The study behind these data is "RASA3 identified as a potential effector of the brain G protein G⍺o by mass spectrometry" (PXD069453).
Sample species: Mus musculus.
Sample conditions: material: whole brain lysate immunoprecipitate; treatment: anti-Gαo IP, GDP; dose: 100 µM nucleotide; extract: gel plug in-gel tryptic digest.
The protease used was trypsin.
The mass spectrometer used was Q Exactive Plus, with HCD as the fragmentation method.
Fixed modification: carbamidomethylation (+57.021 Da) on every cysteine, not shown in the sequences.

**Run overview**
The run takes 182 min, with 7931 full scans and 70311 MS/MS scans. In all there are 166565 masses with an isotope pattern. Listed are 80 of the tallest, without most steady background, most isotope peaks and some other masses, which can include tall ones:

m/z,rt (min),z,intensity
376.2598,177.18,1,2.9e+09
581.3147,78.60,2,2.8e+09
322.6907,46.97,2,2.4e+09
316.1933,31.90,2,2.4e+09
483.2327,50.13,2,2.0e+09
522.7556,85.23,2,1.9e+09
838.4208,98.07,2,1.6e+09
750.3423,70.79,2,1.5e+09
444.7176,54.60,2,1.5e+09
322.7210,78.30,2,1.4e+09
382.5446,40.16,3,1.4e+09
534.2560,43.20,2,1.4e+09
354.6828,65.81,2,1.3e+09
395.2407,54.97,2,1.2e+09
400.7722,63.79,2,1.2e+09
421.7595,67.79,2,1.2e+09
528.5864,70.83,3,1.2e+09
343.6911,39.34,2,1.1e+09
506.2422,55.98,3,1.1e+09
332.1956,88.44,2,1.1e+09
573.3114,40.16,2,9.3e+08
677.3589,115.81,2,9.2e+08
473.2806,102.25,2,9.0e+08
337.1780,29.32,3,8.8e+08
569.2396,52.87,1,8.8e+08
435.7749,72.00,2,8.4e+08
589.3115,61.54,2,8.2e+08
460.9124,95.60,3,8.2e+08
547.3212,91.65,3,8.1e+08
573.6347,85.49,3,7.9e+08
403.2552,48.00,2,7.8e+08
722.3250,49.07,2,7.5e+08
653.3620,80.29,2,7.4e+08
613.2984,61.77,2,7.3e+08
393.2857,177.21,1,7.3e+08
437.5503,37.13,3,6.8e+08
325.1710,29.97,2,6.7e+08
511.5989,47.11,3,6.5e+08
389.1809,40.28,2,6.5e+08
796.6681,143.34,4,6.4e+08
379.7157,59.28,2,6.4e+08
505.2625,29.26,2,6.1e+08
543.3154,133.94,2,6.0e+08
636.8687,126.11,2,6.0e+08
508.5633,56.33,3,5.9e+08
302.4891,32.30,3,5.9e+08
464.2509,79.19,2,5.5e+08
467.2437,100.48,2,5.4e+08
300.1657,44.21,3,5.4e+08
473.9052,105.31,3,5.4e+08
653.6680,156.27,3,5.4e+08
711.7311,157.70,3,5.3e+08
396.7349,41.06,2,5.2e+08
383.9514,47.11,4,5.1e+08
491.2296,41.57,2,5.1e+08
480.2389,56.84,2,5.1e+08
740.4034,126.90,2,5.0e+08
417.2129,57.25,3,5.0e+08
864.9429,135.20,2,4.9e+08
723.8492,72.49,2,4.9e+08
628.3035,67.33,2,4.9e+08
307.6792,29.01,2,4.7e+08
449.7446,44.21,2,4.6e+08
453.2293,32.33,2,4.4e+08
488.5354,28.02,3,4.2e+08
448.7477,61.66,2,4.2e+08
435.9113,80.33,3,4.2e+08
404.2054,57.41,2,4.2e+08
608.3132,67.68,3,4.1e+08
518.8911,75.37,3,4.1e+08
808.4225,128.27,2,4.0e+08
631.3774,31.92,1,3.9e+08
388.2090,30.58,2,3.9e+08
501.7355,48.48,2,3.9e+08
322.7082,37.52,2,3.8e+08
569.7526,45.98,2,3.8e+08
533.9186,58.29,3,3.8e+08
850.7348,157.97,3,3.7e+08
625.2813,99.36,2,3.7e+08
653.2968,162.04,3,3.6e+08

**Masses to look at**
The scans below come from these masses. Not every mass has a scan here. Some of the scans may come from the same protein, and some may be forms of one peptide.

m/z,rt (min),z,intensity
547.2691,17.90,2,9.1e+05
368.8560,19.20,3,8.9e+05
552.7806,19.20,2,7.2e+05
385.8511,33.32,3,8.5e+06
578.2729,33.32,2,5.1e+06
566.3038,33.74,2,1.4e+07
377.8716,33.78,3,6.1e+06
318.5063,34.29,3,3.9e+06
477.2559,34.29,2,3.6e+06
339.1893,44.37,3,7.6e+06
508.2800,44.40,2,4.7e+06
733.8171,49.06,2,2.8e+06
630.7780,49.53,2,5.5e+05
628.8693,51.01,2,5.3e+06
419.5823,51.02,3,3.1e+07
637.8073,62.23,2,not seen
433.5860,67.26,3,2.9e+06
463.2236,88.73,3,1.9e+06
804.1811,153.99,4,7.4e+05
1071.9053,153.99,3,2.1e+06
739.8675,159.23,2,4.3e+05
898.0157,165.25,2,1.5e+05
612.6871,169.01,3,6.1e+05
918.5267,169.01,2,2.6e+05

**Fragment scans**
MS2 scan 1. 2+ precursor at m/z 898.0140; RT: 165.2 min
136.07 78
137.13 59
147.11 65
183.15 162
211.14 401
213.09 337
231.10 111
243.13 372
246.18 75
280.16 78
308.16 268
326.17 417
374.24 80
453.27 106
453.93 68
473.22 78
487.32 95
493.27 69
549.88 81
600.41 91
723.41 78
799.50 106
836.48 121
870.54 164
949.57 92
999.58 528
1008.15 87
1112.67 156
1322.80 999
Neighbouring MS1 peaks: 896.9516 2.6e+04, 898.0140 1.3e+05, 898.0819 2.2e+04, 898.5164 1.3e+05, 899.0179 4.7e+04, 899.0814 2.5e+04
What it could be:
1. ETLEPLIQ[Deamidated]AAQLLQVK (99%)
Source protein: Unconventional myosin-Va (Myo5a, Q99104)
Explained peaks: 1322.80 [y12], 999.58 [y9], 326.17 [b3-H2O], 211.14 [internal PL], 243.13 [internal LE], 213.09 [b2-H2O], 870.54 [y8], 183.15 [internal PL-CO], 1112.67 [y10], 231.10 [b2], 799.50 [y7], 453.27 [internal LEPL], 487.32 [y4], 600.41 [y5], 374.24 [y3], 473.22 [b4], 246.18 [y2], 147.11 [y1]

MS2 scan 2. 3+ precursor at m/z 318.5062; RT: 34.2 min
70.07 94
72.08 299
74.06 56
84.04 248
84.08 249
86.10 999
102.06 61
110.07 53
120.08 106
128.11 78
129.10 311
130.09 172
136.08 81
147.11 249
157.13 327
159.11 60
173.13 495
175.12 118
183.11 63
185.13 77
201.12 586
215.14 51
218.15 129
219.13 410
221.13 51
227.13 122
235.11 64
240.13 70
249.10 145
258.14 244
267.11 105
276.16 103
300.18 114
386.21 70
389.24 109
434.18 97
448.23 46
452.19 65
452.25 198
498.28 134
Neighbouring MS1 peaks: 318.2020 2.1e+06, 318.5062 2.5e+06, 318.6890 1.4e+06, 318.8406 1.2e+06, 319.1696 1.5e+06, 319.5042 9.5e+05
What it could be:
1. EHGQLLEK (99%)
Source protein: Exportin-1 (Xpo1, Q6P5F9)
Explained peaks: 86.10 [immonium L/I], 129.10 [y1-H2O], 147.11 [y1], 84.08 [immonium K-NH3], 84.04 [immonium E-H2O], 258.14 [y2-H2O], 130.09 [y1-NH3], 249.10 [b2-H2O], 389.24 [y3], 267.11 [b2], 276.16 [y2], 434.18 [b4-H2O], 452.19 [b4], 102.06 [a1], 74.06 [y1 2+], 110.07 [immonium H]

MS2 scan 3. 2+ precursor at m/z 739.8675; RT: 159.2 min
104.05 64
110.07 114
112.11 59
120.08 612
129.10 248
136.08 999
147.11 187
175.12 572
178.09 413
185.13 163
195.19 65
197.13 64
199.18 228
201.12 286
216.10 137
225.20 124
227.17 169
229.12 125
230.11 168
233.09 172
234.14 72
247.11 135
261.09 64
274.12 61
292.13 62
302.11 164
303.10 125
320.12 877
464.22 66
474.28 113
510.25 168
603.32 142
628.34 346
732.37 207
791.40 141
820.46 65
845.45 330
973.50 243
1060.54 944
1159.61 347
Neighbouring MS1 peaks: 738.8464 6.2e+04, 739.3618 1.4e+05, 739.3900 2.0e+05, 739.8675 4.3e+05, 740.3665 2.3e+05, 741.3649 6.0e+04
What it could be:
1. [Acetyl]-YNVSQLEEWLR (65%)
Source protein: Unconventional myosin-Va (Myo5a, Q99104), if the peptide is right
Explained peaks: 136.08 [immonium Y], 1060.54 [y8], 320.12 [b2], 175.12 [y1], 178.09 [a1], 1159.61 [y9], 845.45 [y6], 973.50 [y7], 732.37 [y5], 302.11 [b2-H2O], 603.32 [y4], 216.10 [internal SQ], 303.10 [b2-NH3], 474.28 [y3], 292.13 [a2]

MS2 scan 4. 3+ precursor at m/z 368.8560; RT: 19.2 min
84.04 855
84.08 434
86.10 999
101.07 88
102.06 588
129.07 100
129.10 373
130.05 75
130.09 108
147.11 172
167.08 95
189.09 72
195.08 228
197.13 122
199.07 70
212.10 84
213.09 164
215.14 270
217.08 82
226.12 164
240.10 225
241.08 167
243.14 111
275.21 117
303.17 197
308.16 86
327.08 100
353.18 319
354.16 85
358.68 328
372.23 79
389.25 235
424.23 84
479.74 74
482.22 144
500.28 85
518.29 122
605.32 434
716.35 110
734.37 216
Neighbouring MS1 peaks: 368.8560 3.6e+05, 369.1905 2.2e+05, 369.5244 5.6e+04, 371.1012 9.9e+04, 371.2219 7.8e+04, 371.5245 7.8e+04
What it could be:
1. QELESENKK (99%)
Source protein: Unconventional myosin-Va (Myo5a, Q99104) (or a close relative)
Explained peaks: 86.10 [immonium L/I], 84.04 [immonium E-H2O], 102.06 [immonium E], 605.32 [y5], 84.08 [immonium K-NH3], 129.10 [y1-H2O], 358.68 [y6-H2O 2+], 353.18 [b3-H2O], 215.14 [internal EL-CO], 389.25 [y3], 240.10 [b2-H2O], 734.37 [y6], 303.17 [y5 2+], 147.11 [y1], 241.08 [b2-NH3], 482.22 [b4-H2O], 518.29 [y4], 275.21 [y2], 243.14 [internal EL], 716.35 [y6-H2O], 130.09 [y1-NH3], 101.07 [a1], 500.28 [y4-H2O], 354.16 [b3-NH3], 424.23 [y7 2+], 217.08 [internal ES], 372.23 [y3-NH3], 189.09 [internal ES-CO], 199.07 [internal ES-H2O]

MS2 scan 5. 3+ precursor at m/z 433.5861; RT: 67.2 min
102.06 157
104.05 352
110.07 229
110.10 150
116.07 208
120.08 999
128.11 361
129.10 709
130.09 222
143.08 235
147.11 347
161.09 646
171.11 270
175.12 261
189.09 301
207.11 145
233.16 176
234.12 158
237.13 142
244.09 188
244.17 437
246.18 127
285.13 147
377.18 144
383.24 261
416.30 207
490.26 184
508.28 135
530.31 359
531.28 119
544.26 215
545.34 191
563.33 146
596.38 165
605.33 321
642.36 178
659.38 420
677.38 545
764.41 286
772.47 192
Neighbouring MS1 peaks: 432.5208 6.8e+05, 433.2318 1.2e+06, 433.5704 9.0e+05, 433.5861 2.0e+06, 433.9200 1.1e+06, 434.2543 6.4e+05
What it could be:
1. [Acetyl]-LKNELNELRK (85%)
Source protein: Unconventional myosin-Va (Myo5a, Q99104)
Explained peaks: 129.10 [y1-H2O], 659.38 [y5], 128.11 [a1], 147.11 [y1], 130.09 [y1-NH3], 416.30 [y3], 772.47 [y6], 545.34 [y4], 490.26 [b8-NH3 2+], 642.36 [y5-NH3], 102.06 [immonium E], 508.28 [y8 2+]

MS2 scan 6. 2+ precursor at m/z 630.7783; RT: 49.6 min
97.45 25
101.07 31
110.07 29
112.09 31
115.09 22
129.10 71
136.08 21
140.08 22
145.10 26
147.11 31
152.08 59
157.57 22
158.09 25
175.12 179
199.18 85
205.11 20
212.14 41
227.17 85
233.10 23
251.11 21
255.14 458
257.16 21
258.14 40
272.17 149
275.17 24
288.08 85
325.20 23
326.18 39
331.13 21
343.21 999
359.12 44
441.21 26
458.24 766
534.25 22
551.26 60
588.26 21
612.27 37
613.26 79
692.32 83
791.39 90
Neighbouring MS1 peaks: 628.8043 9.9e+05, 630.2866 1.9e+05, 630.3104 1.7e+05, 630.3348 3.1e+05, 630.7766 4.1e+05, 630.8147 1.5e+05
What it could be:
1. [Acetyl]-HADYLNDDQK (40%)
Source protein: Unconventional myosin-Va (Myo5a, Q99104), if the peptide is right
Explained peaks: 129.10 [y1-H2O], 152.08 [a1], 258.14 [y2-NH3], 101.07 [immonium Q], 147.11 [y1], 110.07 [immonium H], 275.17 [y2], 233.10 [b2-H2O], 251.11 [b2], 136.08 [immonium Y], 257.16 [y2-H2O]

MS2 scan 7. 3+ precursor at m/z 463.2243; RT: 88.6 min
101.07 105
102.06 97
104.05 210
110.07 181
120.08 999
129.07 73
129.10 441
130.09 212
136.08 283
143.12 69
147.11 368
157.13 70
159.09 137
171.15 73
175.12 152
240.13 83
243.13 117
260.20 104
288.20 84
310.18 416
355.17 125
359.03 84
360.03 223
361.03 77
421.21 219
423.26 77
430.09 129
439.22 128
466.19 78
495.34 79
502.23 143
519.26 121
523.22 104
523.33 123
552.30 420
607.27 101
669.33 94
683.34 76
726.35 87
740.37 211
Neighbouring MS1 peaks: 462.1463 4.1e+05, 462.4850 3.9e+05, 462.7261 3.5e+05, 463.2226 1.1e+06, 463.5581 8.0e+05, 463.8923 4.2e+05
What it could be:
1. EKDFQGMLEYK (99%)
Source protein: Unconventional myosin-Va (Myo5a, Q99104)
Explained peaks: 120.08 [immonium F], 129.10 [y1-H2O], 552.30 [y4], 310.18 [y2], 147.11 [y1], 136.08 [immonium Y], 421.21 [y3-H2O], 130.09 [y1-NH3], 740.37 [y6], 104.05 [immonium M], 502.23 [b4-H2O], 439.22 [y3], 355.17 [b3-H2O], 519.26 [internal KDFQ], 243.13 [internal LE], 101.07 [immonium Q], 102.06 [a1], 240.13 [b2-H2O], 683.34 [y5]

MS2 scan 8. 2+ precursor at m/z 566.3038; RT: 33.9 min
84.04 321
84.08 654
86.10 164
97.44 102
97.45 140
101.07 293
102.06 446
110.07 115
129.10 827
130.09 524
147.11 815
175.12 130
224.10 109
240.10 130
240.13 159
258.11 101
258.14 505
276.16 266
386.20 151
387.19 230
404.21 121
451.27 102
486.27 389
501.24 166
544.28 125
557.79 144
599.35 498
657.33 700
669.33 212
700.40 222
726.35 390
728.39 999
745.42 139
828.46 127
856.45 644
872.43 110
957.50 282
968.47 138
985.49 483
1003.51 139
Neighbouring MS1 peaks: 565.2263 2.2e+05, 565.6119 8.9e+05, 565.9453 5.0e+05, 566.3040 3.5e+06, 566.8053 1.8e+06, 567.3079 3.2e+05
What it could be:
1. RVTELEQEK (99%)
Source protein: Unconventional myosin-Va (Myo5a, Q99104)
Explained peaks: 728.39 [b6], 129.10 [y1-H2O], 147.11 [y1], 84.08 [immonium K-NH3], 856.45 [b7], 130.09 [y1-NH3], 258.14 [y2-H2O], 599.35 [b5], 985.49 [b8], 102.06 [immonium E], 486.27 [b4], 84.04 [immonium E-H2O], 101.07 [immonium Q], 957.50 [y8-H2O], 276.16 [y2], 387.19 [y3-NH3], 700.40 [a6], 86.10 [immonium L/I], 386.20 [y3-H2O], 557.79 [p-NH3 2+], 968.47 [b8-NH3], 240.10 [internal EQ-H2O], 828.46 [a7], 404.21 [y3], 258.11 [internal EQ]

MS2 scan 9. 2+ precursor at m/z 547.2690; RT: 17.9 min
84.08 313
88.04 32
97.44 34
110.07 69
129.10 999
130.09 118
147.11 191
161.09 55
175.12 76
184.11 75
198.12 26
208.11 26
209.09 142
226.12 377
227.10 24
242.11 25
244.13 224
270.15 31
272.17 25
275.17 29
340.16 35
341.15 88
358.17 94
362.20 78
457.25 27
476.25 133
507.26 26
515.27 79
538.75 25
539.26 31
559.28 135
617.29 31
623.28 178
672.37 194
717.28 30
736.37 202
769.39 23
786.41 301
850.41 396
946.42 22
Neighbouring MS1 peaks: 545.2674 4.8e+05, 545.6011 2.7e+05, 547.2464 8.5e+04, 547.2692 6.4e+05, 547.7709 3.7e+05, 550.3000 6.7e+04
What it could be:
1. DKNLM[Oxidation]NSGAK (99%)
Source protein: Unconventional myosin-Va (Myo5a, Q99104)
Explained peaks: 129.10 [y1-H2O], 850.41 [y8], 226.12 [b2-H2O], 84.08 [immonium K-NH3], 786.41 [y8-CH4SO], 244.13 [b2], 736.37 [y7], 672.37 [y7-CH4SO], 147.11 [y1], 623.28 [y6], 559.28 [y6-CH4SO], 476.25 [y5], 130.09 [y1-NH3], 358.17 [b3], 341.15 [b3-NH3], 515.27 [p-CH4SO 2+], 362.20 [y4], 340.16 [b3-H2O], 88.04 [a1], 275.17 [y3], 227.10 [b2-NH3]

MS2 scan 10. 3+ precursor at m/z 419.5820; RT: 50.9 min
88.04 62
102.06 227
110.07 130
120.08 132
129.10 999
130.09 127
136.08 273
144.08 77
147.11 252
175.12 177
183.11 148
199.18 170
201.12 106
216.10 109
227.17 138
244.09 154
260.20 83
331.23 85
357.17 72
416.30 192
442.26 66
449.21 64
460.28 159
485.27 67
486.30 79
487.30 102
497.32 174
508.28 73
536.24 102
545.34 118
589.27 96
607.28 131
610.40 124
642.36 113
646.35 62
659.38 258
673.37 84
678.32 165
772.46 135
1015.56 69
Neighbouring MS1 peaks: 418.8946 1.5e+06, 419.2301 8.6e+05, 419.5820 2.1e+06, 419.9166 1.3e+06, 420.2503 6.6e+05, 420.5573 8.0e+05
Relative to scan 5, the neutral mass is about 42.01 Da lighter. The peaks in common include scan 5's y1, y3, y4, y5, y6 and y8 2+.
What it could be:
1. LKNELNELRK (99%)
Source protein: Unconventional myosin-Va (Myo5a, Q99104)
Explained peaks: 129.10 [y1-H2O], 659.38 [y5], 147.11 [y1], 102.06 [immonium E], 416.30 [y3], 772.46 [y6], 130.09 [y1-NH3], 545.34 [y4], 642.36 [y5-NH3], 508.28 [y8 2+], 357.17 [internal NEL], 1015.56 [y8], 485.27 [b4]

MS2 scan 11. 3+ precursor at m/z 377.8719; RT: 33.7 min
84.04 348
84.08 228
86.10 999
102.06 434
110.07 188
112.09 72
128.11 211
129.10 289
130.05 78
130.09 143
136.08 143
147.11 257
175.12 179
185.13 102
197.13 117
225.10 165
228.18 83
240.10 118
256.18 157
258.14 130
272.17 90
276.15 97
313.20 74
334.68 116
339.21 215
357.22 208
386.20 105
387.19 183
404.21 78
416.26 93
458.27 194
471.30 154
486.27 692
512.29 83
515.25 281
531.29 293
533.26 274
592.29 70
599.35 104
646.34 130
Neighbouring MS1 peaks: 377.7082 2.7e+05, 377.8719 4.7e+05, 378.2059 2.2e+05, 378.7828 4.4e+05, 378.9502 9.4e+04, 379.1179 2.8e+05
The same neutral mass as scan 8, at another charge and at about the same time. Shared peaks include that scan's b4, b5, y1, y2 and y3.
What it could be:
1. RVTELEQEK (99%)
Source protein: Unconventional myosin-Va (Myo5a, Q99104)
Explained peaks: 86.10 [immonium L/I], 486.27 [b4], 102.06 [immonium E], 84.04 [immonium E-H2O], 129.10 [y1-H2O], 515.25 [y4-H2O], 533.26 [y4], 147.11 [y1], 84.08 [immonium K-NH3], 339.21 [b3-H2O], 357.22 [b3], 458.27 [a4], 387.19 [y3-NH3], 256.18 [b2], 130.09 [y1-NH3], 646.34 [y5], 258.14 [y2-H2O], 386.20 [y3-H2O], 599.35 [b5], 276.15 [y2], 228.18 [a2], 404.21 [y3], 112.09 [immonium R-NH3]

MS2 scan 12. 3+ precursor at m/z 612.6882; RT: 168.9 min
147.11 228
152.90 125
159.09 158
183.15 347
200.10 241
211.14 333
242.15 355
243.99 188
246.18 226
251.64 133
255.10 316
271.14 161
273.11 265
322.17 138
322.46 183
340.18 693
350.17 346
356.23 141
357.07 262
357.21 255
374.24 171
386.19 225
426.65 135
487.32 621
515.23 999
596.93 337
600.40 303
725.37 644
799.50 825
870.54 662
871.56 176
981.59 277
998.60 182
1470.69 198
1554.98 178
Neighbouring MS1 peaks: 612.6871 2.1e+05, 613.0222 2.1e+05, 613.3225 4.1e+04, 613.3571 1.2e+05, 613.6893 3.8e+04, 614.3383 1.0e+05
Against scan 1, the neutral mass is about 41.03 Da heavier. The peaks in common include scan 1's y1, y2, y3, y4, y5, y7 and y8.
What it could be:
1. [Acetyl]-ETLEPLIQAAQLLQVK (90%)
Source protein: Unconventional myosin-Va (Myo5a, Q99104)
Explained peaks: 515.23 [b4], 799.50 [y7], 340.18 [internal LEP], 870.54 [y8], 725.37 [b6], 487.32 [y4], 242.15 [internal IQ], 183.15 [internal PL-CO], 211.14 [internal PL], 255.10 [b2-H2O], 600.40 [y5], 273.11 [b2], 357.21 [y3-NH3], 200.10 [internal QA], 147.11 [y1], 246.18 [y2], 386.19 [b3], 998.60 [y9], 374.24 [y3], 271.14 [internal QAA], 356.23 [y3-H2O]

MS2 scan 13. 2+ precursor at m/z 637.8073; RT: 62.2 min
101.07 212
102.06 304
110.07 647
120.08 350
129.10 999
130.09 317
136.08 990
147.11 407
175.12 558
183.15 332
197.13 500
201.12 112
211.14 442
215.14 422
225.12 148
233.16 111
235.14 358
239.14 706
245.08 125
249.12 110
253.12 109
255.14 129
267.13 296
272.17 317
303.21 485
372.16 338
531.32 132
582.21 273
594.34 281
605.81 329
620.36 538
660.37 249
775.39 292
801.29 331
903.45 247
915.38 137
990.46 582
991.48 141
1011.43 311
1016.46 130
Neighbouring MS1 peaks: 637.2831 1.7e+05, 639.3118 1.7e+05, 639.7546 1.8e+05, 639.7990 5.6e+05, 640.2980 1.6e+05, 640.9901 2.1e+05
What it could be:
1. [Gln->pyro-Glu]-QLM[Oxidation]QDELDRK (99%)
Source protein: Unconventional myosin-Va (Myo5a, Q99104)
Explained peaks: 129.10 [y1-H2O], 197.13 [a2], 303.21 [y2], 147.11 [y1], 372.16 [b3], 605.81 [p-CH4SO 2+], 130.09 [y1-NH3], 102.06 [immonium E], 775.39 [y6], 660.37 [y5], 903.45 [y7], 101.07 [immonium Q], 225.12 [b2], 531.32 [y4]

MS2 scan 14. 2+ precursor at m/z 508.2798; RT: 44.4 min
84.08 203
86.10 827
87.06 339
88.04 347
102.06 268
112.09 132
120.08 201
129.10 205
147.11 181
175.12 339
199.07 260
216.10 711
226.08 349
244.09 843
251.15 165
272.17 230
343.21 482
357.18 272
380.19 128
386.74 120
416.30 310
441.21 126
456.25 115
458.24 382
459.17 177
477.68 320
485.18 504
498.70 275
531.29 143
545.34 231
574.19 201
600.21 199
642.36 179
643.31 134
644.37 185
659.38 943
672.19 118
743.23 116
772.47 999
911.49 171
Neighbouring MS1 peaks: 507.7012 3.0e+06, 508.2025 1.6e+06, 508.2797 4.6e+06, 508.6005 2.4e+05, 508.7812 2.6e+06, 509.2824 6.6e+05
Relative to scan 10, the neutral mass is about 241.18 Da lighter. The peaks in common include that scan's y1, y3, y4, y5 and y6. Moved by the same mass: that scan's b4 to 244.09 (b2 here).
What it could be:
1. NELNELRK (99%)
Source protein: Unconventional myosin-Va (Myo5a, Q99104)
Explained peaks: 772.47 [y6], 659.38 [y5], 244.09 [b2], 86.10 [immonium L/I], 216.10 [a2], 226.08 [b2-H2O], 87.06 [a1], 416.30 [y3], 357.18 [b3], 102.06 [immonium E], 545.34 [y4], 129.10 [y1-H2O], 84.08 [immonium K-NH3], 147.11 [y1], 642.36 [y5-NH3], 112.09 [immonium R-NH3], 386.74 [y6 2+]

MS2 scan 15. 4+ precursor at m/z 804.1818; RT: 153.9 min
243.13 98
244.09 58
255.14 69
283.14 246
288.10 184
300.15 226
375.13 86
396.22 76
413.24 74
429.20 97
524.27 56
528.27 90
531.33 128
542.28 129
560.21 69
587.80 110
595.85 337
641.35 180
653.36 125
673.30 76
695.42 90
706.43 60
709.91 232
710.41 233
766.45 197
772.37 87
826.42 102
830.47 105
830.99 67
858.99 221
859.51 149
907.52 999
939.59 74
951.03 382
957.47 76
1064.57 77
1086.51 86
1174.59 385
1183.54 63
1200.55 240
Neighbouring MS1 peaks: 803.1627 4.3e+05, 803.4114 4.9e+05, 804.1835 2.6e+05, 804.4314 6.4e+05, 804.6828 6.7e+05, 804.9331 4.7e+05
What it could be:
1. IGELEVGQMENISPGQIIDEPIRPVNIPR (99%)
Source protein: Unconventional myosin-Va (Myo5a, Q99104)
Explained peaks: 907.52 [y16 2+], 951.03 [y17 2+], 595.85 [y10 2+], 283.14 [internal PGQ], 1200.55 [b11], 710.41 [y12 2+ isotope], 709.91 [y12 2+], 300.15 [b3], 858.99 [y15 2+], 766.45 [y13 2+], 641.35 [b6], 542.28 [b5], 531.33 [y9 2+], 653.36 [y11 2+], 830.47 [y14 2+], 826.42 [b8], 243.13 [internal EL], 429.20 [internal GELE], 695.42 [y6], 375.13 [internal MEN], 1086.51 [b10], 957.47 [b9], 396.22 [internal PGQI], 413.24 [b4], 255.14 [y2-NH3], 1183.54 [b11-NH3], 244.09 [internal EN], 524.27 [b5-H2O]

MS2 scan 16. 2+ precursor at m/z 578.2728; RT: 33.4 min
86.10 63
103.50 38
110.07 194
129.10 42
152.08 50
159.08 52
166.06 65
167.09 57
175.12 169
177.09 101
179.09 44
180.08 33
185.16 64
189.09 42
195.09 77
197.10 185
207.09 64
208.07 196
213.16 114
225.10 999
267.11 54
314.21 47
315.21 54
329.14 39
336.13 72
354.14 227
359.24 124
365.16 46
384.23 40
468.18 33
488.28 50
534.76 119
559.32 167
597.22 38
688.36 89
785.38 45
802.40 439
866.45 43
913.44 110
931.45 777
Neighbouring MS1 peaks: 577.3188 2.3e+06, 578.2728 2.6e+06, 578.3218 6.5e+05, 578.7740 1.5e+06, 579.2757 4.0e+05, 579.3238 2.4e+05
What it could be:
1. SHENEAEALR (99%)
Source protein: Unconventional myosin-Va (Myo5a, Q99104)
Explained peaks: 225.10 [b2], 931.45 [y8], 802.40 [y7], 354.14 [b3], 110.07 [immonium H], 197.10 [a2], 175.12 [y1], 559.32 [y5], 359.24 [y3], 534.76 [y9 2+], 913.44 [y8-H2O], 688.36 [y6], 336.13 [b3-H2O], 207.09 [b2-H2O], 86.10 [immonium L/I], 267.11 [internal HE], 488.28 [y4], 785.38 [y7-NH3], 597.22 [b5], 468.18 [b4]

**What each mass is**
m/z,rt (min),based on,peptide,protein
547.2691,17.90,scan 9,DKNLM[Oxidation]NSGAK,Myo5a
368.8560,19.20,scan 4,QELESENKK,Myo5a (or a close relative)
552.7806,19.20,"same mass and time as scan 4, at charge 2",QELESENKK,Myo5a (or a close relative)
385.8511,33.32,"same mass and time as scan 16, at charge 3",SHENEAEALR,Myo5a
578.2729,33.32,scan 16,SHENEAEALR,Myo5a
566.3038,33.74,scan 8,RVTELEQEK,Myo5a
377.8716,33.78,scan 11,RVTELEQEK,Myo5a
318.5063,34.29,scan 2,EHGQLLEK,Xpo1
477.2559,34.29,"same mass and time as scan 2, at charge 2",EHGQLLEK,Xpo1
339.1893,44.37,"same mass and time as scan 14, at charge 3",NELNELRK,Myo5a
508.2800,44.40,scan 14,NELNELRK,Myo5a
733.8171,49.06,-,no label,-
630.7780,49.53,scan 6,[Acetyl]-HADYLNDDQK (only a guess),"Myo5a, if the peptide is right"
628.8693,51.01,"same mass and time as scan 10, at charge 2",LKNELNELRK,Myo5a
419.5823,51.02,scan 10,LKNELNELRK,Myo5a
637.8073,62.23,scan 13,[Gln->pyro-Glu]-QLM[Oxidation]QDELDRK,Myo5a
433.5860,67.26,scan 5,[Acetyl]-LKNELNELRK,Myo5a
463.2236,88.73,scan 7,EKDFQGMLEYK,Myo5a
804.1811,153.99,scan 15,IGELEVGQMENISPGQIIDEPIRPVNIPR,Myo5a
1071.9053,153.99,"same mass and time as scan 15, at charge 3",IGELEVGQMENISPGQIIDEPIRPVNIPR,Myo5a
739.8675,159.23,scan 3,[Acetyl]-YNVSQLEEWLR (uncertain),"Myo5a, if the peptide is right"
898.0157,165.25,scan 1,ETLEPLIQ[Deamidated]AAQLLQVK,Myo5a
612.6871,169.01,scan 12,[Acetyl]-ETLEPLIQAAQLLQVK,Myo5a
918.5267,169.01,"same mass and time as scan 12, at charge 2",[Acetyl]-ETLEPLIQAAQLLQVK,Myo5a

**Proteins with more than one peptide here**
- Scans 1, 4, 5, 7, 8, 9, 10, 11, 12, 13, 14, 15 and 16: 10 peptides of Unconventional myosin-Va (Myo5a, Q99104). These scans cover residues 1161-1179, 1209-1227, 1332-1341, 1438-1466, 1468-1478 and 1730-1755 of its 1853 residues. 1 of the peptides could also come from a close relative. Scans 3 and 6 may belong here too.